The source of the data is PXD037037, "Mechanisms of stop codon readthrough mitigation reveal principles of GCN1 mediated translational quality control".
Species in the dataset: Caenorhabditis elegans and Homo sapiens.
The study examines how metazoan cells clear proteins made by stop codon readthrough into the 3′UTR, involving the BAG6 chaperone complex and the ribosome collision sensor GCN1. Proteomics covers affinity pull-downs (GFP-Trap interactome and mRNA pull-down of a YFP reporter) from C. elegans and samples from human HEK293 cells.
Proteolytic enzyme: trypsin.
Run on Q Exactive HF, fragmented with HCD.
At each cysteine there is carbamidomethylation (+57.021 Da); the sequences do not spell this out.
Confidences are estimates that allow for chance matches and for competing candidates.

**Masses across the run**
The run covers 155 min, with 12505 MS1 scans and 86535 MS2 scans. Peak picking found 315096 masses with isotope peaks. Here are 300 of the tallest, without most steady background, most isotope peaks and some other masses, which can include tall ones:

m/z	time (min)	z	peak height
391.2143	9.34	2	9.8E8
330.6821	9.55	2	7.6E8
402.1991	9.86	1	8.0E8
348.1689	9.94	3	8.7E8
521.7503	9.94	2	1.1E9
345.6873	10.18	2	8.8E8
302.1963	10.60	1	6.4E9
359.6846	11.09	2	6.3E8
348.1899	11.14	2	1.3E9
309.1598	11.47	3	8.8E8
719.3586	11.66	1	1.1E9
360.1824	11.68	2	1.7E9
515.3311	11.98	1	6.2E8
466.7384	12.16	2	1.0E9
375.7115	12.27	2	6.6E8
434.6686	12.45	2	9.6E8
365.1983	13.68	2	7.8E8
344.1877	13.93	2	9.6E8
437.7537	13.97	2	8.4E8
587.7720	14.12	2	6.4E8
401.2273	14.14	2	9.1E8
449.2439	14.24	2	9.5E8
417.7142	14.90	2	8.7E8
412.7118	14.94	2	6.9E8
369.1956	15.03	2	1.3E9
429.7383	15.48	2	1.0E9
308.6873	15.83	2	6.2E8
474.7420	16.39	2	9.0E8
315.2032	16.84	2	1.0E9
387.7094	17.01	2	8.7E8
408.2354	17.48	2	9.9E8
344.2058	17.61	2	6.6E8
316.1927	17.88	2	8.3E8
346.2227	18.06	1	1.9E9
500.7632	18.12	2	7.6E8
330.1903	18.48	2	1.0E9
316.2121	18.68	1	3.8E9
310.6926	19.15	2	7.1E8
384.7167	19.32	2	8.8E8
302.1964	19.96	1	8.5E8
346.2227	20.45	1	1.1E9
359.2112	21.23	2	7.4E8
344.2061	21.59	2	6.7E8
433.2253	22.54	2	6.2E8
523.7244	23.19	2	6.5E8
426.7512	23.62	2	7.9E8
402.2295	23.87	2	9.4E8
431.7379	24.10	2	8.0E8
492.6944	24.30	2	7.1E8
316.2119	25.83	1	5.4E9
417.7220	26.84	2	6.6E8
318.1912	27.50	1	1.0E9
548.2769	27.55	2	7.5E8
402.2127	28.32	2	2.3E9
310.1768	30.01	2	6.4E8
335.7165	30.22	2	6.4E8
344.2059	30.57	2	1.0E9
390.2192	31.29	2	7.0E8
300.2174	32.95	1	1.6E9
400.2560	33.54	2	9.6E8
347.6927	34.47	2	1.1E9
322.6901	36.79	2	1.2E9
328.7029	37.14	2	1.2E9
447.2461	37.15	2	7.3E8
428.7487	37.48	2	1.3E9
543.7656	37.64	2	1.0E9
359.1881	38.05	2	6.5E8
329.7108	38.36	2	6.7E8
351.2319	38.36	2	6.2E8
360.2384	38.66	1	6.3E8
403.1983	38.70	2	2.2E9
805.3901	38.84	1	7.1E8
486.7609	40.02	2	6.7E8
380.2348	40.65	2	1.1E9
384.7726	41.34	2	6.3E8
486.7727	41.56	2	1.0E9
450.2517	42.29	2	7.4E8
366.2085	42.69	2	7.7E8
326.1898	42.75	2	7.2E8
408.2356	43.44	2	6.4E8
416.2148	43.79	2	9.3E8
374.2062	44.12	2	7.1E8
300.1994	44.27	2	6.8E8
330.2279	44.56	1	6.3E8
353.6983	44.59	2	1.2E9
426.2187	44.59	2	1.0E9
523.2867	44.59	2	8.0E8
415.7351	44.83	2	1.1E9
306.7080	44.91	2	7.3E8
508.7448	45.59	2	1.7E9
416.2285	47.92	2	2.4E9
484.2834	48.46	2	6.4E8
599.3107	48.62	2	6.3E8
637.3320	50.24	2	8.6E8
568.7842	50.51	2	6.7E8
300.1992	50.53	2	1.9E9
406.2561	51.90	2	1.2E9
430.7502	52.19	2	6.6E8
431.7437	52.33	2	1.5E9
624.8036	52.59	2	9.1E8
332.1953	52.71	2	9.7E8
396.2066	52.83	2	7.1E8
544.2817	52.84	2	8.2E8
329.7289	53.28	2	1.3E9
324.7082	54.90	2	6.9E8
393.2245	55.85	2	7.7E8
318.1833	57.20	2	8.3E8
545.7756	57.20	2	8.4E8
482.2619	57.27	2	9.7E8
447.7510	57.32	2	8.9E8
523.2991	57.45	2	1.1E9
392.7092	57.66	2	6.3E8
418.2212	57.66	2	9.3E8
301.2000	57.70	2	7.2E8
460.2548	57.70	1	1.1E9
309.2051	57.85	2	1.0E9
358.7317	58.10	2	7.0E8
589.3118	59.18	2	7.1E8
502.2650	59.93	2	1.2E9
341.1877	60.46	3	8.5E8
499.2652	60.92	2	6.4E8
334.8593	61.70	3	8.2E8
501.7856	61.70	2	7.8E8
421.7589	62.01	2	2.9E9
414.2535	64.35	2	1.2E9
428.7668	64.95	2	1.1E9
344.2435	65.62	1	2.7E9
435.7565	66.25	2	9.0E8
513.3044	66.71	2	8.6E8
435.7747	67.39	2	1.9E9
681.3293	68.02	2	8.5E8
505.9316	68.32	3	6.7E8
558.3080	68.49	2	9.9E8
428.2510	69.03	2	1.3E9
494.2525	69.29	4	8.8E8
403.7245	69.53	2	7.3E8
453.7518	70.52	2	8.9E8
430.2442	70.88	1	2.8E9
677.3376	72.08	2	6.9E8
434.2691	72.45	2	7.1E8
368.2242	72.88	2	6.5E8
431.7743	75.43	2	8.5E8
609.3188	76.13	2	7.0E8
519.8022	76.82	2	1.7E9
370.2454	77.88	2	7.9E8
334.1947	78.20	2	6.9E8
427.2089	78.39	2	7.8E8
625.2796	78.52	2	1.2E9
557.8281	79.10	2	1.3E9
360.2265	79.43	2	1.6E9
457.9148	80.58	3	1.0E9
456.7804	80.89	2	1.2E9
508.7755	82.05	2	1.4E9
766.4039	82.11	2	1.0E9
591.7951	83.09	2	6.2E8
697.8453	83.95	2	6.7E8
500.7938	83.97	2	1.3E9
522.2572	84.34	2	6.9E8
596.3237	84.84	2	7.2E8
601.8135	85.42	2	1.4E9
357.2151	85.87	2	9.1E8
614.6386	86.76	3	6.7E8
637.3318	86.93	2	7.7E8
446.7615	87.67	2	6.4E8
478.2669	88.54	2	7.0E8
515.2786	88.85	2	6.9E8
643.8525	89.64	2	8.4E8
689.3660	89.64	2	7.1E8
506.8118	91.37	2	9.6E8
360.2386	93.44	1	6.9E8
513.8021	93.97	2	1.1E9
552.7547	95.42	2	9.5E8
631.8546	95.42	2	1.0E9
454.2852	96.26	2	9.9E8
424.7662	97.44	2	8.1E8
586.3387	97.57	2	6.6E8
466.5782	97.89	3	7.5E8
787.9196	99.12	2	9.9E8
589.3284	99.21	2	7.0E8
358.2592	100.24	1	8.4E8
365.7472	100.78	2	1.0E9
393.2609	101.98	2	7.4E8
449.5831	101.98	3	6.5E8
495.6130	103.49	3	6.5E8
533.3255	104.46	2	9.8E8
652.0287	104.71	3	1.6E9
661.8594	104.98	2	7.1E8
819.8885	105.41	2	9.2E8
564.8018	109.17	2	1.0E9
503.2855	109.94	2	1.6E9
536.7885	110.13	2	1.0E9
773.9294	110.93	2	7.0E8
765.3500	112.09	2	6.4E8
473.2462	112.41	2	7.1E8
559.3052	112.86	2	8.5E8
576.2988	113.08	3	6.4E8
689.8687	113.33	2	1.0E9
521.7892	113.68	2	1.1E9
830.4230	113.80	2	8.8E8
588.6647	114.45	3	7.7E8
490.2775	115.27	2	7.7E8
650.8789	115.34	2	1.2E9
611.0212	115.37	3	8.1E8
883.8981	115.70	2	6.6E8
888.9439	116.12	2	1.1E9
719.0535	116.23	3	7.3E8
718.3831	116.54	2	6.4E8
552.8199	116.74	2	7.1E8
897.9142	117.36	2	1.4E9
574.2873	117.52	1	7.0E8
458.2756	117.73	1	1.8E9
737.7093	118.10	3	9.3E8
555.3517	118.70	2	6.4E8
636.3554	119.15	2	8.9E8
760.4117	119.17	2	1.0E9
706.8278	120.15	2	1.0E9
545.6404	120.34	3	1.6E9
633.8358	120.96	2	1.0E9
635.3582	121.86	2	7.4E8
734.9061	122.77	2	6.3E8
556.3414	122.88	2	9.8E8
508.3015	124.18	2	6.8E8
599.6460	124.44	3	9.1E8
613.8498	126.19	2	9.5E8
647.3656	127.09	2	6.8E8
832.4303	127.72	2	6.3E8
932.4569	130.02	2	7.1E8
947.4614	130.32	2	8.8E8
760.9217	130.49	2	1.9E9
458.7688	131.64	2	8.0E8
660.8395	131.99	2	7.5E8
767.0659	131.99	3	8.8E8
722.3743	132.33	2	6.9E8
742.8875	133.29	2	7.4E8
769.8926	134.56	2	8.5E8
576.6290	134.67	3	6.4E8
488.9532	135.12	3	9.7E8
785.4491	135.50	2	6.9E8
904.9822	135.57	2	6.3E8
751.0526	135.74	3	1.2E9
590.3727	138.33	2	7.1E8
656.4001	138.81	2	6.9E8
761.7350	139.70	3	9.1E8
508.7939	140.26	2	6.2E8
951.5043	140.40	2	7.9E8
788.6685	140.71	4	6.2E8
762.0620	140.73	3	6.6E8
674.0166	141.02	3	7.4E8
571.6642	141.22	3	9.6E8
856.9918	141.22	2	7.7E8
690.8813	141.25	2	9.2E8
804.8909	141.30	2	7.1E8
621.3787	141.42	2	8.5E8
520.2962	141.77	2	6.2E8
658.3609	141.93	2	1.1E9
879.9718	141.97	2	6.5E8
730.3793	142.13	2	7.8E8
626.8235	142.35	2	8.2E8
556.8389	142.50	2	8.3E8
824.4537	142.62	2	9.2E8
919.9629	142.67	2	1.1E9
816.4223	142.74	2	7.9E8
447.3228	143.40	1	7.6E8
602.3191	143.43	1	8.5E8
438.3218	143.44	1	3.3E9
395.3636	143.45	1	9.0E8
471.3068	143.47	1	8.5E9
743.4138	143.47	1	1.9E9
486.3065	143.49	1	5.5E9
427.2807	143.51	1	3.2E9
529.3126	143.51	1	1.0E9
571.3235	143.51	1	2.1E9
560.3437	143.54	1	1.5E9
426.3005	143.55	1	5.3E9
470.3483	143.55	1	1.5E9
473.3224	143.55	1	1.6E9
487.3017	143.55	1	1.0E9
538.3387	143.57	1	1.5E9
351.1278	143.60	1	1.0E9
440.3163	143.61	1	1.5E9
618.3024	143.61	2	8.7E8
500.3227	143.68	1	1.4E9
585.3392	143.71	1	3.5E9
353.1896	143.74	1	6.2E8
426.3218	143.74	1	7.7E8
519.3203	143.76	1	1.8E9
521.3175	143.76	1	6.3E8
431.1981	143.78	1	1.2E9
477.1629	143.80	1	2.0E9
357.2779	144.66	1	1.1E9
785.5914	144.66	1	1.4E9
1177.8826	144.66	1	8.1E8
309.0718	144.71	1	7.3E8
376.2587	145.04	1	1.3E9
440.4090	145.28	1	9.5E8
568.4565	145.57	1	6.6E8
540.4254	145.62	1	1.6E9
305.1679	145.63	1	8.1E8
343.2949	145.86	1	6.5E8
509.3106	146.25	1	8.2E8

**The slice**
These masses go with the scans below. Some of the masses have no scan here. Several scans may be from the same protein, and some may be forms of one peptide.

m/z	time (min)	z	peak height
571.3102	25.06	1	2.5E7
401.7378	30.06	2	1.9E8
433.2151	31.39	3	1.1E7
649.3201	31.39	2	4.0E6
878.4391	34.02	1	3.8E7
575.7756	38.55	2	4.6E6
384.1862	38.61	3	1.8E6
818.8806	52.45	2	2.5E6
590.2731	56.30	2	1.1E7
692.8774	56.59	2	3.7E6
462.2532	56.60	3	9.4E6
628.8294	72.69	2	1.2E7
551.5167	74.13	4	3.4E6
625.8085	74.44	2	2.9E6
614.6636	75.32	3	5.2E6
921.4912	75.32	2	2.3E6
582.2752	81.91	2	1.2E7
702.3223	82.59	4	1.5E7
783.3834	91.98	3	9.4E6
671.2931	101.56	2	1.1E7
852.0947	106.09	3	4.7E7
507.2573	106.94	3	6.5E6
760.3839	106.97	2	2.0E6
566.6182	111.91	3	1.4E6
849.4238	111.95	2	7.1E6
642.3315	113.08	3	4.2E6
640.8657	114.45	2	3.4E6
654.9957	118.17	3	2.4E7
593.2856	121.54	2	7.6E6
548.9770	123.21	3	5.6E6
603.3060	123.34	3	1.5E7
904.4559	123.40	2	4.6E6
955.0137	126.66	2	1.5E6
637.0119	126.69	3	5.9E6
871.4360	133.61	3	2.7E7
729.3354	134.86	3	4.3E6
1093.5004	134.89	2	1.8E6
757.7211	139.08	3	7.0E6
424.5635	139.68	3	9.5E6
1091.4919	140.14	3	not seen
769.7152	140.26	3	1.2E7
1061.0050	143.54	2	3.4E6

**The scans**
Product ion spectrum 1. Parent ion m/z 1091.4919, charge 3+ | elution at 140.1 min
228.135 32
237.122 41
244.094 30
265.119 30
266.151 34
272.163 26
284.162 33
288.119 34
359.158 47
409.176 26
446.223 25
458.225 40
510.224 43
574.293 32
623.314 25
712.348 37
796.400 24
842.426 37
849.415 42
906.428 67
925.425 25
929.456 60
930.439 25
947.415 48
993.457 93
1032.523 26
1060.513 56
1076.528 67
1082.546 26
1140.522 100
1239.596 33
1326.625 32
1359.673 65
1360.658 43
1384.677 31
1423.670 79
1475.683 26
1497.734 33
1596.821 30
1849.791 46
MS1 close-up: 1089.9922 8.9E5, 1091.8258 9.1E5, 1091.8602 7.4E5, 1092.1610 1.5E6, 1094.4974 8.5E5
Top hit: YTGSSSNLHIWNDMNEPSVFSGPEITM(ox)DK, high, 99%
Interpreted peaks:
510.224  y4
623.314  y5 +I
849.415  y7 +PE
906.428  y8 +G
993.457  y9 +S
1140.522  y10 +F
1239.596  y11 +V
1326.625  y12 +S
1423.670  y13 +P
712.348  y13 2+
265.119  b2 +YT
409.176  b4 +GS
947.415  b9
1060.513  b10 +I
1475.683  b13 +WND
1849.791  b16 +MNE
446.223  y4-CH4SO
842.426  y8-CH4SO
929.456  y9-CH4SO
1076.528  y10-CH4SO
237.122  a2
228.135  internal-NL
244.094  internal-NE
266.151  internal-PSV-H2O
284.162  internal-PSV

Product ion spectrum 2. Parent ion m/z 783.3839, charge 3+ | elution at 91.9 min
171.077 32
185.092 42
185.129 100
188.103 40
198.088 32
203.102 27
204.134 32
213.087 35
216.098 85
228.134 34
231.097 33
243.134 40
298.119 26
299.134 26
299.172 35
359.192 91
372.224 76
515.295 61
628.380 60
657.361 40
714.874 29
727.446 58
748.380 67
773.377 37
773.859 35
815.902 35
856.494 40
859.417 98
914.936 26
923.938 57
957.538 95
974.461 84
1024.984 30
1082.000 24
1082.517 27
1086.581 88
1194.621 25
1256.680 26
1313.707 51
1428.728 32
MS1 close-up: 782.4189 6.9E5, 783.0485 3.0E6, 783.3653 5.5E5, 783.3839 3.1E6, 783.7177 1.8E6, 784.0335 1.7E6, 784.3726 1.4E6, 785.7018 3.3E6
Top hit: no peptide assigned

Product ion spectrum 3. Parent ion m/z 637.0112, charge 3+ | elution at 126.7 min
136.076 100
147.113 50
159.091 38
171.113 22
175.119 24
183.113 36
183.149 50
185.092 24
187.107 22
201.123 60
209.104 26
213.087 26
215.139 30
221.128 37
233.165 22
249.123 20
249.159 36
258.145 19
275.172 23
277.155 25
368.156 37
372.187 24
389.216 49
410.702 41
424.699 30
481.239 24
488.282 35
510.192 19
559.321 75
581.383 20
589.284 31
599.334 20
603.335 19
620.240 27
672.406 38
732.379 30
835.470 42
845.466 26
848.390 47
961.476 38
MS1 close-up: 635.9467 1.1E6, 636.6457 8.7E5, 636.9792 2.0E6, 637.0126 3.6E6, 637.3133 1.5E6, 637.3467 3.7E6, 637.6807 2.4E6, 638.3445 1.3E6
Top hit: ENHEQPIILYIAVNQK, high, 99%
Interpreted peaks:
147.113  y1 +K
275.172  y2 +Q
389.216  y3 +N
488.282  y4 +V
559.321  y5 +A
672.406  y6 +I
835.470  y7 +Y
510.192  b4
368.156  b6 2+ +QP
848.390  b7 +I
424.699  b7 2+
961.476  b8 +I
481.239  b8 2+
258.145  y2-NH3
372.187  y3-NH3
620.240  b5-H2O
171.113  internal-AV
249.159  internal-LY-CO
277.155  internal-LY
136.076  imm. Y

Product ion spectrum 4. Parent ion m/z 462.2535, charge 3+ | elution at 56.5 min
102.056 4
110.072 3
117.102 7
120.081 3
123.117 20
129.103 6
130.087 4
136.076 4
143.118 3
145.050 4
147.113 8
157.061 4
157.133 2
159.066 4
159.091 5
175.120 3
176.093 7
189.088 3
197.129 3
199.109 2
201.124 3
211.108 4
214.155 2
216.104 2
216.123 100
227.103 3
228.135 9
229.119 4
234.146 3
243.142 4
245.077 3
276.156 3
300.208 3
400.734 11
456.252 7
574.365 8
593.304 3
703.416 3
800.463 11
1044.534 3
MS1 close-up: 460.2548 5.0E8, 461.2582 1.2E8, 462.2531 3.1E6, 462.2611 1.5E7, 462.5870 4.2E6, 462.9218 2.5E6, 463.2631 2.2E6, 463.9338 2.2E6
Top hit: VQIDEPESAIRK, high, 99%
Interpreted peaks:
147.113  y1 +K
574.365  y5
703.416  y6 +E
800.463  y7 +P
400.734  y7 2+
1044.534  y9 +DE
228.135  b2 +VQ
456.252  b4 +ID
129.103  y1-H2O
130.087  y1-NH3
211.108  b2-NH3
102.056  imm. E

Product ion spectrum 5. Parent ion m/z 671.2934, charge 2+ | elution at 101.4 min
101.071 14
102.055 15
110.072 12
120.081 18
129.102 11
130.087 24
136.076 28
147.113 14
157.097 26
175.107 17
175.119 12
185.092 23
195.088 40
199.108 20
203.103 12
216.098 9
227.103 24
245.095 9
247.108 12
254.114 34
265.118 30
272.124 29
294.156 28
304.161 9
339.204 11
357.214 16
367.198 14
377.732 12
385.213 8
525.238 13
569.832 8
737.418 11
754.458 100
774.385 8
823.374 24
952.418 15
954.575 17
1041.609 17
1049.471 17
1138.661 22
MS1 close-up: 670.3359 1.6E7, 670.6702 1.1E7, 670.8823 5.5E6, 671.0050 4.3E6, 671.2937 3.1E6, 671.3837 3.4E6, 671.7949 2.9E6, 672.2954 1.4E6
Top hit: EYPEGFWEER, high, 99%
Interpreted peaks:
175.119  y1 +R
304.161  y2 +E
823.374  y6
952.418  y7 +E
1049.471  y8 +P
525.238  y8 2+
102.055  a1
265.118  a2
120.081  imm. F
136.076  imm. Y

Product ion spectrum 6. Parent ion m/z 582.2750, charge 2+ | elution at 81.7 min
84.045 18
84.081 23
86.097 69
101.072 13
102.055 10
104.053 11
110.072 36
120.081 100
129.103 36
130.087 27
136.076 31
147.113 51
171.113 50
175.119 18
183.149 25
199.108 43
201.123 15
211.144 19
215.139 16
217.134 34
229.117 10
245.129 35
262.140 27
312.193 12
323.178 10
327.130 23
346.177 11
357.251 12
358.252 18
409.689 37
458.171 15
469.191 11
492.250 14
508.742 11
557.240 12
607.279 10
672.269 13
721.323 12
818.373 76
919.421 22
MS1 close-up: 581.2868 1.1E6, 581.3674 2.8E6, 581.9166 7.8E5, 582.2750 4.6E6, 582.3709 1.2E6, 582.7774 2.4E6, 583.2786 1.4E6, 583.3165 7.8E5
Top hit: FPTPNDMVDK, high, 99%
Interpreted peaks:
147.113  y1 +K
262.140  y2 +D
492.250  y4 +MV
607.279  y5 +D
721.323  y6 +N
818.373  y7 +P
409.689  y7 2+
919.421  y8 +T
508.742  y9 2+ +P
245.129  b2 +FP
346.177  b3 +T
129.103  y1-H2O
130.087  y1-NH3
217.134  a2
171.113  internal-PT-CO
199.108  internal-PT
327.130  internal-PND
458.171  internal-PNDM
557.240  internal-PNDMV
672.269  internal-PNDMVD
84.081  imm. K-NH3
104.053  imm. M
120.081  imm. F

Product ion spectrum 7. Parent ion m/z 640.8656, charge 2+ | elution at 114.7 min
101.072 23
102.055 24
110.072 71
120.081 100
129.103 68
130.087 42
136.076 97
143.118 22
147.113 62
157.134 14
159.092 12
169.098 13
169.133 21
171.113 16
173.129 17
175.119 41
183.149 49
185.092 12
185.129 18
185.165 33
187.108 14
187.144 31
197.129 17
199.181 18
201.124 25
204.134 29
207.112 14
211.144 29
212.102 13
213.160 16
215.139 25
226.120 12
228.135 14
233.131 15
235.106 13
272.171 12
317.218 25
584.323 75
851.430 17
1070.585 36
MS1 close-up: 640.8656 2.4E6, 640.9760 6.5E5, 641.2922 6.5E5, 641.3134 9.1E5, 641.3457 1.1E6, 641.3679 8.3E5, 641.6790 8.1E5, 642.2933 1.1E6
Top hit: LPPNNLSLDLGK, fairly high, 90%
Interpreted peaks:
147.113  y1 +K
204.134  y2 +G
317.218  y3 +L
1070.585  y10
584.323  y11 2+ +P
211.144  b2 +LP
129.103  y1-H2O
130.087  y1-NH3
187.108  y2-NH3
183.149  a2

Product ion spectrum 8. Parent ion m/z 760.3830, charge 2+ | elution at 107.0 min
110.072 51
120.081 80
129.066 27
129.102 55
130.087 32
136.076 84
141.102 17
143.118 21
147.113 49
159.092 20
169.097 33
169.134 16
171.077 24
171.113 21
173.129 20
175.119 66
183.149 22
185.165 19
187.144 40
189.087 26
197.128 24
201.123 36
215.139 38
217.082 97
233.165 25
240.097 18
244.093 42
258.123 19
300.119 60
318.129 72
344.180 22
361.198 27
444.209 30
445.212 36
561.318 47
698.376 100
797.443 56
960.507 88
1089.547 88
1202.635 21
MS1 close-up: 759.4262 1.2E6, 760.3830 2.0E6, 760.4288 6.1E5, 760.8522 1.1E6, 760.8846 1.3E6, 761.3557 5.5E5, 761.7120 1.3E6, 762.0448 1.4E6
Top hit: TDTLEYVHTVWR, high, 99%
Interpreted peaks:
175.119  y1 +R
361.198  y2 +W
561.318  y4 +TV
698.376  y5 +H
797.443  y6 +V
960.507  y7 +Y
1089.547  y8 +E
1202.635  y9 +L
217.082  b2 +TD
318.129  b3 +T
300.119  b3-H2O
189.087  a2
173.129  internal-TV-CO
187.144  internal-TL-CO
197.128  internal-TL-H2O
201.123  internal-TV
215.139  internal-TL
344.180  internal-TLE
110.072  imm. H
136.076  imm. Y
159.092  imm. W

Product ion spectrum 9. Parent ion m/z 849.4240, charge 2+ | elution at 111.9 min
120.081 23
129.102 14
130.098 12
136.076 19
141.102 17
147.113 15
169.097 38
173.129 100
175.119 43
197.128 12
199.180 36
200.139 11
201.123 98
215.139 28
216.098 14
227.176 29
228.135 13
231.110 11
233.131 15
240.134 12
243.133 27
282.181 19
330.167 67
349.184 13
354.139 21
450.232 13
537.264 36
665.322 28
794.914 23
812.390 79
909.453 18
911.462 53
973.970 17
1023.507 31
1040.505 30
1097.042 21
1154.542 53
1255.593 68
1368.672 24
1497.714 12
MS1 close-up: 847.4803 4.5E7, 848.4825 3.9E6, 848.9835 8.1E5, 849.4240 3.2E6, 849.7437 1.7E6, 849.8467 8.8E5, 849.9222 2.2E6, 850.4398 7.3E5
Top hit: SLELTNEVFQSTSSR, high, 99%
Interpreted peaks:
175.119  y1 +R
349.184  y3 +SS
450.232  y4 +T
537.264  y5 +S
665.322  y6 +Q
812.390  y7 +F
911.462  y8 +V
1040.505  y9 +E
1154.542  y10 +N
1255.593  y11 +T
1368.672  y12 +L
1497.714  y13 +E
201.123  b2 +SL
330.167  b3 +E
173.129  a2
197.128  internal-LT-H2O
215.139  internal-LT
216.098  internal-TN
243.133  internal-LE
120.081  imm. F

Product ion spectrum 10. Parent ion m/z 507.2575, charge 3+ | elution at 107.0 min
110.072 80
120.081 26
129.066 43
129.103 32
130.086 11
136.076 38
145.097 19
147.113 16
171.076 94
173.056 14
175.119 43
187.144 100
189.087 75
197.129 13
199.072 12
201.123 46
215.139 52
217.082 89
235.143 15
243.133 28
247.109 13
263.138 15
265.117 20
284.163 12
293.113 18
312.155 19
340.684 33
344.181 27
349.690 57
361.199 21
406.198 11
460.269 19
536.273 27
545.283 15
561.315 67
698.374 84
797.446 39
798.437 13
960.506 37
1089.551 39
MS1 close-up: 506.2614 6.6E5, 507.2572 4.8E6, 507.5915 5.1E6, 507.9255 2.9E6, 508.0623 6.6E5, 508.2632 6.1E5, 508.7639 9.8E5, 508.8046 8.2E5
Same neutral mass as scan 8, at another charge and at about the same time. Recurring here: that scan's b2, y1, y2, y4, y5, y6, y7 and y8.
Top hit: TDTLEYVHTVWR, high, 99%
Interpreted peaks:
175.119  y1 +R
361.199  y2 +W
460.269  y3 +V
561.315  y4 +T
698.374  y5 +H
349.690  y5 2+
797.446  y6 +V
960.506  y7 +Y
1089.551  y8 +E
545.283  y8 2+
217.082  b2 +TD
340.684  y5-H2O 2+
536.273  y8-H2O 2+
199.072  b2-H2O
189.087  a2
187.144  internal-TL-CO
197.129  internal-TL-H2O
201.123  internal-TV
215.139  internal-TL
235.143  internal-YV-CO
243.133  internal-LE
263.138  internal-YV
265.117  internal-EY-CO
293.113  internal-EY
344.181  internal-TLE
406.198  internal-LEY
110.072  imm. H
136.076  imm. Y

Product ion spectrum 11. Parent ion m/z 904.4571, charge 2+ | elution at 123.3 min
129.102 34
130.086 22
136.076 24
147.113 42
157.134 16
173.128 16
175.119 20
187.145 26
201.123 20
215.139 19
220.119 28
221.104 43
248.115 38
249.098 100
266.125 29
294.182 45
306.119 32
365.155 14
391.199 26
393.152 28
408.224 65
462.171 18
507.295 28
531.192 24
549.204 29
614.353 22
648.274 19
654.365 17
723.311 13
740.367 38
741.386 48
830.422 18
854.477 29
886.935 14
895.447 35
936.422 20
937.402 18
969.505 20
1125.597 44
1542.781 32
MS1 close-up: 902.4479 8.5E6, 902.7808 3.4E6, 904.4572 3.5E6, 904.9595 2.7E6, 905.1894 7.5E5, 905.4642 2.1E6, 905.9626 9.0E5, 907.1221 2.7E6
Top hit: QHGSSSVGVDISFVNFK, high, 99%
Interpreted peaks:
147.113  y1 +K
294.182  y2 +F
408.224  y3 +N
507.295  y4 +V
654.365  y5 +F
854.477  y7 +IS
969.505  y8 +D
1125.597  y10 +GV
1542.781  y15
266.125  b2 +QH
129.102  y1-H2O
130.086  y1-NH3
391.199  y3-NH3
248.115  b2-H2O
249.098  b2-NH3
306.119  b3-NH3
393.152  b4-NH3
723.311  b8-NH3
936.422  b10-H2O
937.402  b10-NH3
895.447  p-H2O 2+
173.128  internal-IS-CO
201.123  internal-IS

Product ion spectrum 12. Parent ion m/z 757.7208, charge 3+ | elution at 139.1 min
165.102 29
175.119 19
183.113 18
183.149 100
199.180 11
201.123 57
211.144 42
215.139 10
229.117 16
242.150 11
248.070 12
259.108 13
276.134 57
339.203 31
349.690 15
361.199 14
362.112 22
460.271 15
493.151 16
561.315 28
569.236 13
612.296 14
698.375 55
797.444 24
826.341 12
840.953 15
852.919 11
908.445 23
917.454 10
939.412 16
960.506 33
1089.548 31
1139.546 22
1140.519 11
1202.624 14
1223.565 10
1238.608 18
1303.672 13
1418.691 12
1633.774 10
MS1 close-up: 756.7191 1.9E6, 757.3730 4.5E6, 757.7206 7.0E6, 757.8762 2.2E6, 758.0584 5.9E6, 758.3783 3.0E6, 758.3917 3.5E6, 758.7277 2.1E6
Against scan 8, this peptide measures about 751.39 Da heavier. The peaks in common include scan 8's y1, y2, y4, y5, y6, y7, y8 and y9.
Top hit: EVPIQANTDTLEYVHTVWR, high, 99%
Interpreted peaks:
175.119  y1 +R
361.199  y2 +W
460.271  y3 +V
561.315  y4 +T
698.375  y5 +H
349.690  y5 2+
797.444  y6 +V
960.506  y7 +Y
1089.548  y8 +E
1202.624  y9 +L
1303.672  y10 +T
1418.691  y11 +D
1633.774  y13 +NT
852.919  y14 2+ +A
229.117  b2 +EV
908.445  y15-NH3 2+
201.123  a2
183.149  internal-PI-CO
211.144  internal-PI
215.139  internal-TL
242.150  internal-IQ
339.203  internal-PIQ

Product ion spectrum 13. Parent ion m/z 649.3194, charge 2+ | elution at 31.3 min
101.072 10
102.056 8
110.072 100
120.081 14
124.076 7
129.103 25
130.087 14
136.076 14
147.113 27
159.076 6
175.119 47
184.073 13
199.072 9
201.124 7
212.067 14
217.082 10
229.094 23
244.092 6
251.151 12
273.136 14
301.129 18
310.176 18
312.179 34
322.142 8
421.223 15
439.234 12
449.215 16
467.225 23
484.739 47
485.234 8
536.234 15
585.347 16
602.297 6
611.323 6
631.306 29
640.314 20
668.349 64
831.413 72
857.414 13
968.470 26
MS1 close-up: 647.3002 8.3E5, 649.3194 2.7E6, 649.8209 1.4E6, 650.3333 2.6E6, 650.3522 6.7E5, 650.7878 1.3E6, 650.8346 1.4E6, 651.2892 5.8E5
Top hit: ESIHYGGIEHR, high, 99%
Interpreted peaks:
175.119  y1 +R
312.179  y2 +H
611.323  y5 +GIE
668.349  y6 +G
831.413  y7 +Y
968.470  y8 +H
484.739  y8 2+
217.082  b2 +ES
467.225  b4 +IH
857.414  b8
199.072  b2-H2O
449.215  b4-H2O
102.056  a1
640.314  p-H2O 2+
201.124  internal-SI
251.151  internal-IH
273.136  internal-HY-CO
301.129  internal-HY
110.072  imm. H
136.076  imm. Y

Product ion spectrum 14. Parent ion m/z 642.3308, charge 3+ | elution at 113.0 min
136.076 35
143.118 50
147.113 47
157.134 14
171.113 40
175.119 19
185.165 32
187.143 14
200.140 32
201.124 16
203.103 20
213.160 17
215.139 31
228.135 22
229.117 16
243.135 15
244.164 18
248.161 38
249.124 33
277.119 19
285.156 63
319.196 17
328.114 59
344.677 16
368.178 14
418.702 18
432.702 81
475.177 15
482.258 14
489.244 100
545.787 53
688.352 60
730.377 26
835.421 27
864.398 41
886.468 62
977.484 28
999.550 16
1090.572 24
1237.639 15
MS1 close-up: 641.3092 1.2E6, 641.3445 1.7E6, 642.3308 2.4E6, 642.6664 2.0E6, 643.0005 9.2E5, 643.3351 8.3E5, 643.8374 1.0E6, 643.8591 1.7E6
Top hit: HGDRTPAELLFPDDITK, high, 99%
Interpreted peaks:
147.113  y1 +K
248.161  y2 +T
688.352  y6
344.677  y6 2+
835.421  y7 +F
368.178  b7 2+
864.398  b8 +E
432.702  b8 2+
977.484  b9 +L
489.244  b9 2+
1090.572  b10 +L
545.787  b10 2+
1237.639  b11 +F
187.143  internal-IT-CO
201.124  internal-DI-CO
215.139  internal-IT
229.117  internal-DI
243.135  internal-EL
328.114  internal-PDD

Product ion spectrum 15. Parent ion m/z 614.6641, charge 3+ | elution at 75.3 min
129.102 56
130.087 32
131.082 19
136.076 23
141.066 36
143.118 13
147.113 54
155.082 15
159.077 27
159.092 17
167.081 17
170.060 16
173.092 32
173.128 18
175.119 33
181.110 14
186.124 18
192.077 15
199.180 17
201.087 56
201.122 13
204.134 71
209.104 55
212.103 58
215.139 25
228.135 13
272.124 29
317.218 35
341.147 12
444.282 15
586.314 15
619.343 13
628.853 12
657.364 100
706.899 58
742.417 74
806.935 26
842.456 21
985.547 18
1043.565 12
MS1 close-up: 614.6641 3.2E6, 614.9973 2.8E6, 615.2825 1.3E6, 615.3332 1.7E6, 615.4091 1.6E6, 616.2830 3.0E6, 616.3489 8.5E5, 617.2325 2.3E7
Top hit: GTAEAVGGRPDVINSTLGK, high, 99%
Interpreted peaks:
147.113  y1 +K
204.134  y2 +G
317.218  y3 +L
619.343  y6 +NST
1043.565  y10
628.853  y12 2+ +GR
657.364  y13 2+ +G
706.899  y14 2+ +V
742.417  y15 2+ +A
806.935  y16 2+ +E
842.456  y17 2+ +A
159.077  b2 +GT
129.102  y1-H2O
130.087  y1-NH3
186.124  y2-H2O
201.122  y4-NH3 2+
141.066  b2-H2O
212.103  b3-H2O
341.147  b4-H2O
131.082  a2
155.082  internal-TA-H2O
173.092  internal-TA
201.087  internal-AE
215.139  internal-TL
228.135  internal-IN
272.124  internal-AEA

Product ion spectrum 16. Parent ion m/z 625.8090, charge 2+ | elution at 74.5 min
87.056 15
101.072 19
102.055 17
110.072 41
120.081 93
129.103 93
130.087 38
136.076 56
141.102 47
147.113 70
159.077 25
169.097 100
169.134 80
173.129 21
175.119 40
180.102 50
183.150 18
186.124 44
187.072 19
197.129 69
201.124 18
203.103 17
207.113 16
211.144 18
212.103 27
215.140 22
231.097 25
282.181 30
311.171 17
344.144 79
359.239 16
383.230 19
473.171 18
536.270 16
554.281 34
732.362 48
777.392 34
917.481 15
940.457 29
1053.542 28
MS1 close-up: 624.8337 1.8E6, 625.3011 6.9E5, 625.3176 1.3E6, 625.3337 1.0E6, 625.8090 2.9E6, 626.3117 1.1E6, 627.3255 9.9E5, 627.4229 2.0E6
Top hit: DAFGKPEDMIK, fairly high, 90%
Interpreted peaks:
147.113  y1 +K
732.362  y6
917.481  y8 +GK
187.072  b2 +DA
129.103  y1-H2O
130.087  y1-NH3
159.077  a2
473.171  internal-PEDM
102.055  imm. E
120.081  imm. F

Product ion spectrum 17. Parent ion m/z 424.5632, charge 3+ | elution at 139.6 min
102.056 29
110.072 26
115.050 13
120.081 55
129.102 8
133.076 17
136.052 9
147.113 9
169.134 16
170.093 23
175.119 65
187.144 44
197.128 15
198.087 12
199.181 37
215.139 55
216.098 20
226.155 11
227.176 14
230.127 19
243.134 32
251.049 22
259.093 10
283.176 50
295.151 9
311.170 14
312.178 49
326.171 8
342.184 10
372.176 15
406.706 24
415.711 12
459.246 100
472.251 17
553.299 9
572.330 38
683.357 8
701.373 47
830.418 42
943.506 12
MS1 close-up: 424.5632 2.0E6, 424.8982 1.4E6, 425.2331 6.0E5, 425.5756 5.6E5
Top hit: GGTLLEEIFHR, high, 99%
Interpreted peaks:
175.119  y1 +R
312.178  y2 +H
459.246  y3 +F
230.127  y3 2+
572.330  y4 +I
701.373  y5 +E
830.418  y6 +E
415.711  y6 2+
943.506  y7 +L
472.251  y7 2+
115.050  b2 +GG
216.098  b3 +T
295.151  y2-NH3
683.357  y5-H2O
342.184  y5-H2O 2+
406.706  y6-H2O 2+
198.087  b3-H2O
311.170  b4-H2O
553.299  b6-H2O
187.144  internal-TL-CO
197.128  internal-TL-H2O
199.181  internal-LL-CO
215.139  internal-TL
227.176  internal-LL
243.134  internal-LE
259.093  internal-EE
372.176  internal-LEE
102.056  imm. E
110.072  imm. H
120.081  imm. F

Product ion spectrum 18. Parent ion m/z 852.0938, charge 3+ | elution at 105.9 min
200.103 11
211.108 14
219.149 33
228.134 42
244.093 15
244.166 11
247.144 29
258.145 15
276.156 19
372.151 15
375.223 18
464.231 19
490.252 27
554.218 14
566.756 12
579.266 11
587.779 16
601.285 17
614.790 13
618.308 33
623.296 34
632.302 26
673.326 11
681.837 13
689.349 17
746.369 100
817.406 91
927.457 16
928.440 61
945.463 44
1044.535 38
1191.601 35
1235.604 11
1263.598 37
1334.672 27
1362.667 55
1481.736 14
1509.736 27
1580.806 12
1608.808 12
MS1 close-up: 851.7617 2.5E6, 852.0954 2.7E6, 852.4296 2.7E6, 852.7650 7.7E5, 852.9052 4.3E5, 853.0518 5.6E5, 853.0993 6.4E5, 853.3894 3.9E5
Top hit: no peptide assigned
Some peaks fit a peptide that may have been co-isolated: LNSFTERDQTAVFVQAGAQDVEK (3+, m/z 851.76): b2 228.134, y2 276.156, y3 375.223, y4 490.252, y5 618.308, y6 689.349, y7 746.369, y8 817.406, y9 945.463, y10 1044.535, y11 1191.601, b11 1263.598, b12 1362.667, b13 1509.736, b14 1608.808

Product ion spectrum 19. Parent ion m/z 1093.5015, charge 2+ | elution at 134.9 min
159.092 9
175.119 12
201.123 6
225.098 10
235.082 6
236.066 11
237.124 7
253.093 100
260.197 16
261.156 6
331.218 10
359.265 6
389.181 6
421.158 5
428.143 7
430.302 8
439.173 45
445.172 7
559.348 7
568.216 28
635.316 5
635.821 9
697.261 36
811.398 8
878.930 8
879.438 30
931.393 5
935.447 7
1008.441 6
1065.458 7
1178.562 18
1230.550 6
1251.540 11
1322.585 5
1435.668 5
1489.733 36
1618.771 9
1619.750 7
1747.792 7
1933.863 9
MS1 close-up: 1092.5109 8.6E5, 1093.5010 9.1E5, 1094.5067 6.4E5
Top hit: DHWEEPTLGWCTDEAVLK, high, 99%
Interpreted peaks:
260.197  y2 +LK
359.265  y3 +V
430.302  y4 +A
559.348  y5 +E
935.447  y8 +CTD
1178.562  y10 +GW
1489.733  y13 +PTL
1618.771  y14 +E
253.093  b2 +DH
439.173  b3 +W
568.216  b4 +E
697.261  b5 +E
1008.441  b8 +PTL
1065.458  b9 +G
1251.540  b10 +W
235.082  b2-H2O
421.158  b3-H2O
225.098  a2
445.172  internal-WEE
159.092  imm. W

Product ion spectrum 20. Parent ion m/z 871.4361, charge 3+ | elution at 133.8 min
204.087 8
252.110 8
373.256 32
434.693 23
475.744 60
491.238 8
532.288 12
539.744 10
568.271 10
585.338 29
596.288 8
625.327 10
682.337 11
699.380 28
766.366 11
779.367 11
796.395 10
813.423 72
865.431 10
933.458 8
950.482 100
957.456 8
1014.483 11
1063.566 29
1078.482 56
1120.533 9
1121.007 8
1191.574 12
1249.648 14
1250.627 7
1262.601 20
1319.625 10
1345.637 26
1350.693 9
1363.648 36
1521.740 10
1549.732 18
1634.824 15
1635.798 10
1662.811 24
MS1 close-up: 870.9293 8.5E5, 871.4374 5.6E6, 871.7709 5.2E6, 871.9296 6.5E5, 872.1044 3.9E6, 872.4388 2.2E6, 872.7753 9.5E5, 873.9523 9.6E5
Top hit: (pyro)-QVPEGREPSDLATWIHNNPDVVR, high, 99%
Interpreted peaks:
373.256  y3 +VVR
585.338  y5 +PD
699.380  y6 +N
813.423  y7 +N
950.482  y8 +H
475.744  y8 2+
1063.566  y9 +I
532.288  y9 2+
1249.648  y10 +W
625.327  y10 2+
1350.693  y11 +T
779.367  b7
1078.482  b10 +PSD
539.744  b10 2+
1191.574  b11 +L
596.288  b11 2+
1262.601  b12 +A
1363.648  b13 +T
682.337  b13 2+
1549.732  b14 +W
1662.811  b15 +I
957.456  b17 2+ +HN
1014.483  b18 2+ +N
1120.533  b20 2+ +PD
796.395  y7-NH3
933.458  y8-NH3
1345.637  b13-H2O
766.366  b14-H2O 2+
1521.740  a14
1634.824  a15
865.431  p-H2O 3+
252.110  internal-HN

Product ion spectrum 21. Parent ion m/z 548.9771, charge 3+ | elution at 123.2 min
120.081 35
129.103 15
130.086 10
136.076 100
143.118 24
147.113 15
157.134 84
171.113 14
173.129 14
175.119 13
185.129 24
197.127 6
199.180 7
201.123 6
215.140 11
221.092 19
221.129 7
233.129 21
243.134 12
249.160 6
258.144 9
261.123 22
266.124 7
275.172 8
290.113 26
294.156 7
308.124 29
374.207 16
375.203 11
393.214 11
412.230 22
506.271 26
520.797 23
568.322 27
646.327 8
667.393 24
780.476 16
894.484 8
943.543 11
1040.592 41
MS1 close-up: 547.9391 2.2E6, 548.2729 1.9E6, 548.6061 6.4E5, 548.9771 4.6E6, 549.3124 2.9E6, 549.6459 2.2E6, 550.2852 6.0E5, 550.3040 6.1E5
Top hit: ALYGSIPYLVGVHQK, high, 99%
Interpreted peaks:
147.113  y1 +K
275.172  y2 +Q
412.230  y3 +H
568.322  y5 +GV
667.393  y6 +V
780.476  y7 +L
943.543  y8 +Y
1040.592  y9 +P
520.797  y9 2+
185.129  b2 +AL
129.103  y1-H2O
130.086  y1-NH3
258.144  y2-NH3
157.134  a2
173.129  internal-SI-CO
201.123  internal-SI
221.092  internal-YG
233.129  internal-PY-CO
261.123  internal-PY
266.124  internal-HQ
290.113  internal-YGS-H2O
294.156  internal-GVH
308.124  internal-YGS
374.207  internal-IPY
136.076  imm. Y

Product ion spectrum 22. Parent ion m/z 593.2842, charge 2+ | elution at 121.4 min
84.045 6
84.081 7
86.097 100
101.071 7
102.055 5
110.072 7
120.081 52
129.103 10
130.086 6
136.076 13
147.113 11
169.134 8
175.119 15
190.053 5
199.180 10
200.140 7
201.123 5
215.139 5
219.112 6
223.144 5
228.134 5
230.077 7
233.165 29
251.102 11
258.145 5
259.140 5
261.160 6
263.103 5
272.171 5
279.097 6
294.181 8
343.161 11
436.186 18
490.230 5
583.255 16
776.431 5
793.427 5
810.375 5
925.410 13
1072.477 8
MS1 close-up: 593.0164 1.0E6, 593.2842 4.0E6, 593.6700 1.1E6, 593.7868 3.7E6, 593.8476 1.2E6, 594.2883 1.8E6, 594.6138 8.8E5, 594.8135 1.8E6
Top hit: IFDNLFCEK, high, 99%
Interpreted peaks:
147.113  y1 +K
436.186  y3 +CE
583.255  y4 +F
810.375  y6 +NL
925.410  y7 +D
1072.477  y8 +F
261.160  b2 +IF
490.230  b4 +DN
129.103  y1-H2O
130.086  y1-NH3
258.145  y2-H2O
233.165  a2
200.140  internal-NL-CO
228.134  internal-NL
230.077  internal-DN
263.103  internal-FD
343.161  internal-DNL
84.045  imm. E-H2O
84.081  imm. K-NH3
86.097  imm. L/I
102.055  imm. E
120.081  imm. F

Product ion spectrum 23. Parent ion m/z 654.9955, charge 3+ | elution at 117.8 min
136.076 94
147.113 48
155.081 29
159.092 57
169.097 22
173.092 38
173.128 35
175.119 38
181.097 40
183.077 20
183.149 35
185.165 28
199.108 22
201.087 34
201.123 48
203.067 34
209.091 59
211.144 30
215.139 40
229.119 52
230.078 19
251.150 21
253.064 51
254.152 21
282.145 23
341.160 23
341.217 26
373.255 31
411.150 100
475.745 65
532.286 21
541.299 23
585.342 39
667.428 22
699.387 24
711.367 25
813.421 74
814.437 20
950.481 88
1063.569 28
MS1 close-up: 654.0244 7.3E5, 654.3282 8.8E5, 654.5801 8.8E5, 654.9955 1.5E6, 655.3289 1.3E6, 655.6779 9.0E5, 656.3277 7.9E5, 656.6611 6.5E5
Against scan 20, the neutral mass is about 649.32 Da lighter. Recurring here: that scan's y3, y5, y6, y7, y8, y8 2+, y9 and y9 2+.
Top hit: EPSDLATWIHNNPDVVR, high, 99%
Interpreted peaks:
175.119  y1 +R
373.255  y3 +VV
585.342  y5 +PD
699.387  y6 +N
813.421  y7 +N
950.481  y8 +H
475.745  y8 2+
1063.569  y9 +I
532.286  y9 2+
711.367  y12 2+ +ATW
209.091  b2-H2O
411.150  b4-H2O
199.108  a2
155.081  internal-AT-H2O
173.092  internal-AT
201.123  internal-DL-CO
203.067  internal-SD
229.119  internal-DL
251.150  internal-IH
159.092  imm. W

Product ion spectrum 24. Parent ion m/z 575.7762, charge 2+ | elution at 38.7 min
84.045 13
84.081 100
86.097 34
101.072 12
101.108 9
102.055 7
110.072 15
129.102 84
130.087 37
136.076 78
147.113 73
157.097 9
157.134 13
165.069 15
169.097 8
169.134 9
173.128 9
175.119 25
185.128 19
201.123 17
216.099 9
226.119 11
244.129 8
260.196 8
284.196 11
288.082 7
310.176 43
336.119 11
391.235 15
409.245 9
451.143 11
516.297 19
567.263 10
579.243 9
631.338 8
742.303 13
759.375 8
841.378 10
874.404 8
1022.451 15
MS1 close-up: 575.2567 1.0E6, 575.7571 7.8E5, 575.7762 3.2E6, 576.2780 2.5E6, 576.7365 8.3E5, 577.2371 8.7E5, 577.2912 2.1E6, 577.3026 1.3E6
Top hit: KDDGYYVYK, high, 99%
Interpreted peaks:
147.113  y1 +K
310.176  y2 +Y
409.245  y3 +V
1022.451  y8
244.129  b2 +KD
579.243  b5 +DGY
742.303  b6 +Y
841.378  b7 +V
129.102  y1-H2O
130.087  y1-NH3
391.235  y3-H2O
226.119  b2-H2O
101.108  a1
567.263  p-NH3 2+
288.082  internal-DDG
336.119  internal-DGY
451.143  internal-DDGY
84.081  imm. K-NH3
136.076  imm. Y

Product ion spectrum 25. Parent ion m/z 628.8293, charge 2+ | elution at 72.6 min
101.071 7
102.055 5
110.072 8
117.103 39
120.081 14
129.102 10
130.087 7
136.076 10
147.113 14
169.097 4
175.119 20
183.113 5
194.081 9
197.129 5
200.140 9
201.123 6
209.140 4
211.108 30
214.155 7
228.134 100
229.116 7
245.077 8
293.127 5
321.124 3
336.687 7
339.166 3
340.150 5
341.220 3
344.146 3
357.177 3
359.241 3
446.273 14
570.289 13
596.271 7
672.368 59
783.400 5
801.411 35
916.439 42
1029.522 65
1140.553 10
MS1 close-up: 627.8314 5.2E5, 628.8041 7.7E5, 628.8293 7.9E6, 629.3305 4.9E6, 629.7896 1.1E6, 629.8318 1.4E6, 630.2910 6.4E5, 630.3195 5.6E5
Against scan 4, this peptide measures about 128.09 Da lighter. The peaks in common include scan 4's b2. Moved by the same mass, divided by the ion's charge: scan 4's y5 to 446.273 (y4 here), y7 to 672.368 (y6 here), y7 2+ to 336.687 (y6 2+ here), y9 to 916.439 (y8 here).
Top hit: VQIDEPESAIR, high, 99%
Interpreted peaks:
175.119  y1 +R
359.241  y3 +AI
446.273  y4 +S
672.368  y6 +PE
336.687  y6 2+
801.411  y7 +E
916.439  y8 +D
1029.522  y9 +I
228.134  b2 +VQ
341.220  b3 +I
783.400  y7-H2O
1140.553  y10-NH3
570.289  y10-H2O 2+
211.108  b2-NH3
200.140  a2
201.123  internal-ID-CO
229.116  internal-ID
245.077  internal-DE
357.177  internal-QID
101.071  imm. Q
102.055  imm. E

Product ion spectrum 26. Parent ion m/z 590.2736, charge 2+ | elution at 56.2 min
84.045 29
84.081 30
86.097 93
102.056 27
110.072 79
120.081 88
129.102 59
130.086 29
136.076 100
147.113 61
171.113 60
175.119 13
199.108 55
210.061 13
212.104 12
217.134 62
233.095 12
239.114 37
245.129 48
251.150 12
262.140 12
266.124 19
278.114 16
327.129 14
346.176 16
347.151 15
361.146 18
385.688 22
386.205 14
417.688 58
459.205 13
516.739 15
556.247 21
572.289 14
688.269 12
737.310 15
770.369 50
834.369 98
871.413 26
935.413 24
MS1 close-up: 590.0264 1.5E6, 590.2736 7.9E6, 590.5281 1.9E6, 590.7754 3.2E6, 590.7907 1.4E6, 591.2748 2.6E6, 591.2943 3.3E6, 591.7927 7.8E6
Compared with scan 6, the neutral mass is about 16.00 Da heavier. The peaks in common include scan 6's b2, b3, y1 and y2. Moved by the same mass, divided by the ion's charge: scan 6's y6 to 737.310, y7 to 834.369, y7 2+ to 417.688, y8 to 935.413, y9 2+ to 516.739.
Top hit: FPTPNDM(ox)VDK, high, 99%
Interpreted peaks:
147.113  y1 +K
262.140  y2 +D
737.310  y6
834.369  y7 +P
417.688  y7 2+
935.413  y8 +T
516.739  y9 2+ +P
245.129  b2 +FP
346.176  b3 +T
129.102  y1-H2O
130.086  y1-NH3
770.369  y7-CH4SO
385.688  y7-CH4SO 2+
871.413  y8-CH4SO
459.205  y8-H2O 2+
217.134  a2
327.129  internal-PND
84.081  imm. K-NH3
120.081  imm. F

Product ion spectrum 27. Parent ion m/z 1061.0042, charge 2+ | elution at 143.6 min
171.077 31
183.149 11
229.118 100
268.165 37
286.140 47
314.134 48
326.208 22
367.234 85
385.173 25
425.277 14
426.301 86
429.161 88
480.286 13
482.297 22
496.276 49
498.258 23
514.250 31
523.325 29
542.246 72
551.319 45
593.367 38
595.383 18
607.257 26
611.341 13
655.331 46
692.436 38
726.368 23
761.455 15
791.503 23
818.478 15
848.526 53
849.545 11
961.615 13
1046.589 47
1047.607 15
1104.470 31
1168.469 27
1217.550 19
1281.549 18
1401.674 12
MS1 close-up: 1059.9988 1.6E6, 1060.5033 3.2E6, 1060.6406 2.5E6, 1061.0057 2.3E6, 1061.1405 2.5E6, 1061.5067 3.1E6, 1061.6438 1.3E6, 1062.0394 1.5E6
Top hit: no peptide assigned

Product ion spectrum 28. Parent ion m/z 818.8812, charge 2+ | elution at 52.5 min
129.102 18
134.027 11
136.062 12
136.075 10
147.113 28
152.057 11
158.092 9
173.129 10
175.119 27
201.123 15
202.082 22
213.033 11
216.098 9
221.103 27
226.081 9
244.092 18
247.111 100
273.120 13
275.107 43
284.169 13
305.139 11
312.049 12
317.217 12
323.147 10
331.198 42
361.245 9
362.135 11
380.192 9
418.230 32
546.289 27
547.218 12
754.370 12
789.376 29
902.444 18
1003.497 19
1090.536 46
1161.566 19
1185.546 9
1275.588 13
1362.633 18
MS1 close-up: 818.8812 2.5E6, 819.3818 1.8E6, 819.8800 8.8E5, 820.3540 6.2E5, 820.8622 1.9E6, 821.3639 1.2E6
Top hit: CLSN(deam)ASTINEGASPSK, fairly high, 90%
Interpreted peaks:
147.113  y1 +K
331.198  y3 +PS
418.230  y4 +S
546.289  y6 +GA
789.376  y8 +NE
902.444  y9 +I
1003.497  y10 +T
1090.536  y11 +S
1161.566  y12 +A
547.218  b5
129.102  y1-H2O
216.098  internal-GAS

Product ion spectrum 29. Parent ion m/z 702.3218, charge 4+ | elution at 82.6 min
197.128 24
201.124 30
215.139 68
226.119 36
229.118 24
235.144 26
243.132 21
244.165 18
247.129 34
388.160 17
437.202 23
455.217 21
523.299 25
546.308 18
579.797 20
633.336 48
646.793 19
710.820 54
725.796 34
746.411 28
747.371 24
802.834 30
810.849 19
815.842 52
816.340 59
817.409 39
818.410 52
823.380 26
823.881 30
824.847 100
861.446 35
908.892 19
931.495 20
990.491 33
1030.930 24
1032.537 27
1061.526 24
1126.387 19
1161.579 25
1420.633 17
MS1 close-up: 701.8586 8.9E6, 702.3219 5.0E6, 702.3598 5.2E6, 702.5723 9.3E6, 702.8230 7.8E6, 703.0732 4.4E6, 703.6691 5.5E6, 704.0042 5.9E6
Top hit: NDDHEEQEEPRAPTPAEDLSHYVK, fairly high, 90%
Interpreted peaks:
546.308  y4
633.336  y5 +S
746.411  y6 +L
861.446  y7 +D
990.491  y8 +E
1061.526  y9 +A
579.797  y10 2+ +P
1126.387  b9
725.796  b12 2+ +PRA
824.847  b14 2+ +PT
908.892  b16 2+ +PA
1030.930  b18 2+ +ED
815.842  b14-H2O 2+
816.340  b14-NH3 2+
201.124  internal-LS
229.118  internal-DL
388.160  internal-SHY
523.299  internal-PRAPT

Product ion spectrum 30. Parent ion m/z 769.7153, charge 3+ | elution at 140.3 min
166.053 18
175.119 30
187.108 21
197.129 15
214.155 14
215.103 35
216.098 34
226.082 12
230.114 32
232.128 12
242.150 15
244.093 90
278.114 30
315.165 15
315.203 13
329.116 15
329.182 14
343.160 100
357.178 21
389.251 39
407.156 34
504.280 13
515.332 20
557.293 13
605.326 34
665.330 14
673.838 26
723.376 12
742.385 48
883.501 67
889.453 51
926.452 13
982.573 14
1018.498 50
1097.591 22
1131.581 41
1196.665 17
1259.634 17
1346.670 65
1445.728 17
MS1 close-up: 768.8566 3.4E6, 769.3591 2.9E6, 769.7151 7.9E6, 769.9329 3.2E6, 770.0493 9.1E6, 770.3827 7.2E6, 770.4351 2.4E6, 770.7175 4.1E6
Top hit: VDQLYNEVSQLEFHTDTLR, high, 99%
Interpreted peaks:
175.119  y1 +R
389.251  y3 +TL
504.280  y4 +D
605.326  y5 +T
742.385  y6 +H
889.453  y7 +F
1018.498  y8 +E
1131.581  y9 +L
1259.634  y10 +Q
1346.670  y11 +S
673.838  y11 2+
1445.728  y12 +V
723.376  y12 2+
926.452  y15 2+ +YNE
215.103  b2 +VD
343.160  b3 +Q
557.293  y9-H2O 2+
665.330  y11-NH3 2+
187.108  a2
315.165  a3
214.155  internal-QL-CO
216.098  internal-SQ
242.150  internal-QL
244.093  internal-DQ
278.114  internal-YN
329.182  internal-SQL
357.178  internal-DQL
407.156  internal-YNE
Further peaks fit a co-eluting peptide: TGAIVDVPVGDGLLGR (2+, m/z 769.93): b3 230.114, y5 515.332, y9 883.501, y10 982.573, y11 1097.591, y12 1196.665

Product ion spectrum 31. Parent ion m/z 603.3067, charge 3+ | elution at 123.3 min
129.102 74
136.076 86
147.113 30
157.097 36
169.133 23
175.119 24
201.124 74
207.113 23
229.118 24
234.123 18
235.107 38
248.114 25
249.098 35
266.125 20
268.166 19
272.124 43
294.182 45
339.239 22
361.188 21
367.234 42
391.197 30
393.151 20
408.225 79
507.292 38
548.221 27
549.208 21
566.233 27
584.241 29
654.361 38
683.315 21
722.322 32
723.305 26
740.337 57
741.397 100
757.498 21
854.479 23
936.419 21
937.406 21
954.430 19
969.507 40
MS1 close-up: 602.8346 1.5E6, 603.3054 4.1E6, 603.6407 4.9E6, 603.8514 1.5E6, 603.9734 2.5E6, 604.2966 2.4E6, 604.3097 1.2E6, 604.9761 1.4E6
The same neutral mass as scan 11, at another charge and at about the same time. The peaks in common include scan 11's b2, y1, y2, y3, y4, y5, y7 and y8.
Top hit: QHGSSSVGVDISFVNFK, high, 99%
Interpreted peaks:
147.113  y1 +K
294.182  y2 +F
408.225  y3 +N
507.292  y4 +V
654.361  y5 +F
741.397  y6 +S
854.479  y7 +I
969.507  y8 +D
266.125  b2 +QH
584.241  b6
683.315  b7 +V
740.337  b8 +G
954.430  b10 +VD
129.102  y1-H2O
391.197  y3-NH3
248.114  b2-H2O
249.098  b2-NH3
393.151  b4-NH3
566.233  b6-H2O
722.322  b8-H2O
723.305  b8-NH3
936.419  b10-H2O
937.406  b10-NH3
157.097  internal-VG
201.124  internal-IS
207.113  internal-SF-CO
229.118  internal-DI
235.107  internal-SF
272.124  internal-GVD
361.188  internal-FVN

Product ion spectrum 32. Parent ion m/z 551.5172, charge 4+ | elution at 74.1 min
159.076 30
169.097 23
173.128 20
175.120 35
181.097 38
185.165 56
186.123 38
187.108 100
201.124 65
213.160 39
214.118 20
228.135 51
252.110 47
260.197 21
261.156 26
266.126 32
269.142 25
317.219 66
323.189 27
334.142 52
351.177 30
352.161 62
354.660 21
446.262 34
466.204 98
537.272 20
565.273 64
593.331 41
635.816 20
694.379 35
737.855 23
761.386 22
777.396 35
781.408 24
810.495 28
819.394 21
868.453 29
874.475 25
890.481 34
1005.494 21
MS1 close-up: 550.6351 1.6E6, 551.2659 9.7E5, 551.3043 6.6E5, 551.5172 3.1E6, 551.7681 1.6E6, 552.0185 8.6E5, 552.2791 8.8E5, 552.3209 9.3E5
Top hit: DVHNVYGFHQHSSTFEGLK at M+1, high, 99%
Interpreted peaks:
260.197  y2 +LK
317.219  y3 +G
446.262  y4 +E
593.331  y5 +F
694.379  y6 +T
781.408  y7 +S
868.453  y8 +S
1005.494  y9 +H
635.816  y11 2+ +HQ
737.855  y13 2+ +GF
819.394  y14 2+ +Y
352.161  b3 +DVH
466.204  b4 +N
565.273  b5 +V
187.108  a2
186.123  internal-NV-CO
214.118  internal-NV
252.110  internal-HN
266.126  internal-HQ
334.142  internal-FEG
351.177  internal-VHN

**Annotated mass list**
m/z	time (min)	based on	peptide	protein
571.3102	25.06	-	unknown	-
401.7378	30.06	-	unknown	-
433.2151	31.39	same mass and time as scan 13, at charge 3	ESIHYGGIEHR	aagr-3
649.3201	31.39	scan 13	ESIHYGGIEHR	aagr-3
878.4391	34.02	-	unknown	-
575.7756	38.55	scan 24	KDDGYYVYK	aagr-3
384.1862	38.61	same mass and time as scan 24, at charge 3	KDDGYYVYK	aagr-3
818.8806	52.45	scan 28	CLSN(deam)ASTINEGASPSK	cdl-1
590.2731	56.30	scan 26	FPTPNDM(ox)VDK	aagr-3
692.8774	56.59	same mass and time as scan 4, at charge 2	VQIDEPESAIRK	aagr-3
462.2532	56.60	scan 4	VQIDEPESAIRK	aagr-3
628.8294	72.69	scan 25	VQIDEPESAIR	aagr-3
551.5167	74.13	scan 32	DVHNVYGFHQHSSTFEGLK at M+1	aagr-4
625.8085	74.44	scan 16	DAFGKPEDMIK	aagr-4
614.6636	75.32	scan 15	GTAEAVGGRPDVINSTLGK	Aminotransferase class I/classII large domain-containing protein (Q22768)
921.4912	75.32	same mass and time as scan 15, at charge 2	GTAEAVGGRPDVINSTLGK	Aminotransferase class I/classII large domain-containing protein (Q22768)
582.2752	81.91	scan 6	FPTPNDMVDK	aagr-3
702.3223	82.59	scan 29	NDDHEEQEEPRAPTPAEDLSHYVK	ANK_REP_REGION domain-containing protein (Q22015)
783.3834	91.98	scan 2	unknown	-
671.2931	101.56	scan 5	EYPEGFWEER	aagr-3
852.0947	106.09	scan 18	unknown	-
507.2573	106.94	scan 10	TDTLEYVHTVWR	pho-5
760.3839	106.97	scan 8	TDTLEYVHTVWR	pho-5
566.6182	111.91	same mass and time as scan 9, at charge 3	SLELTNEVFQSTSSR	cdl-1
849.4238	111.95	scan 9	SLELTNEVFQSTSSR	cdl-1
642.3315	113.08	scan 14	HGDRTPAELLFPDDITK	pho-5
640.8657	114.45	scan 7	LPPNNLSLDLGK	dom-3
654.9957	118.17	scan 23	EPSDLATWIHNNPDVVR	ANK_REP_REGION domain-containing protein (Q22015)
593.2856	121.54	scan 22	IFDNLFCEK	pho-5
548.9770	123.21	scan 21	ALYGSIPYLVGVHQK	aagr-4
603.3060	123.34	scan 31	QHGSSSVGVDISFVNFK	aagr-3
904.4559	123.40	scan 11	QHGSSSVGVDISFVNFK	aagr-3
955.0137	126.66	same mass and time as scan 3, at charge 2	ENHEQPIILYIAVNQK	aagr-4
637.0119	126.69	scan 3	ENHEQPIILYIAVNQK	aagr-4
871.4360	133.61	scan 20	(pyro)-QVPEGREPSDLATWIHNNPDVVR	ANK_REP_REGION domain-containing protein (Q22015)
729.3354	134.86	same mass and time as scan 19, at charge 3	DHWEEPTLGWCTDEAVLK	cdl-1
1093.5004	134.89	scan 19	DHWEEPTLGWCTDEAVLK	cdl-1
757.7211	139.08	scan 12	EVPIQANTDTLEYVHTVWR	pho-5
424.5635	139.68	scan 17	GGTLLEEIFHR	pho-5
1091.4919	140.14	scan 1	YTGSSSNLHIWNDMNEPSVFSGPEITM(ox)DK	aagr-3
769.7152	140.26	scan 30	VDQLYNEVSQLEFHTDTLR	pho-5
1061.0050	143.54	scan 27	unknown	-

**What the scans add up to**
- Scans 1, 4, 5, 6, 11, 13, 24, 25, 26 and 31: 8 peptides of Glucosidase II subunit alpha (aagr-3, Q9U3F8). These scans cover residues 88-99, 178-187, 196-212, 406-415, 433-441 and 490-529 of its 910 residues.
- Scans 3, 16, 21 and 32: 4 peptides of Glycoside hydrolase family 31 N-terminal domain-containing protein (aagr-4, O17352). These scans cover residues 245-259, 396-406, 522-540 and 774-789 of its 903 residues.
- Scans 8, 10, 12, 14, 17, 22 and 30: 6 peptides of Putative acid phosphatase 5 (pho-5, Q10944). These scans cover residues 21-56, 199-207, 225-243 and 247-257 of its 422 residues.
- Scans 9, 19 and 28: 3 peptides of Histone RNA hairpin-binding protein (cdl-1, Q09599). These scans cover residues 92-106, 145-160 and 196-213 of its 367 residues.
- Scans 20, 23 and 29: 3 peptides of ANK_REP_REGION domain-containing protein (CELE_R31.2, Q22015). These scans cover residues 300-323 and 443-465 of its 489 residues.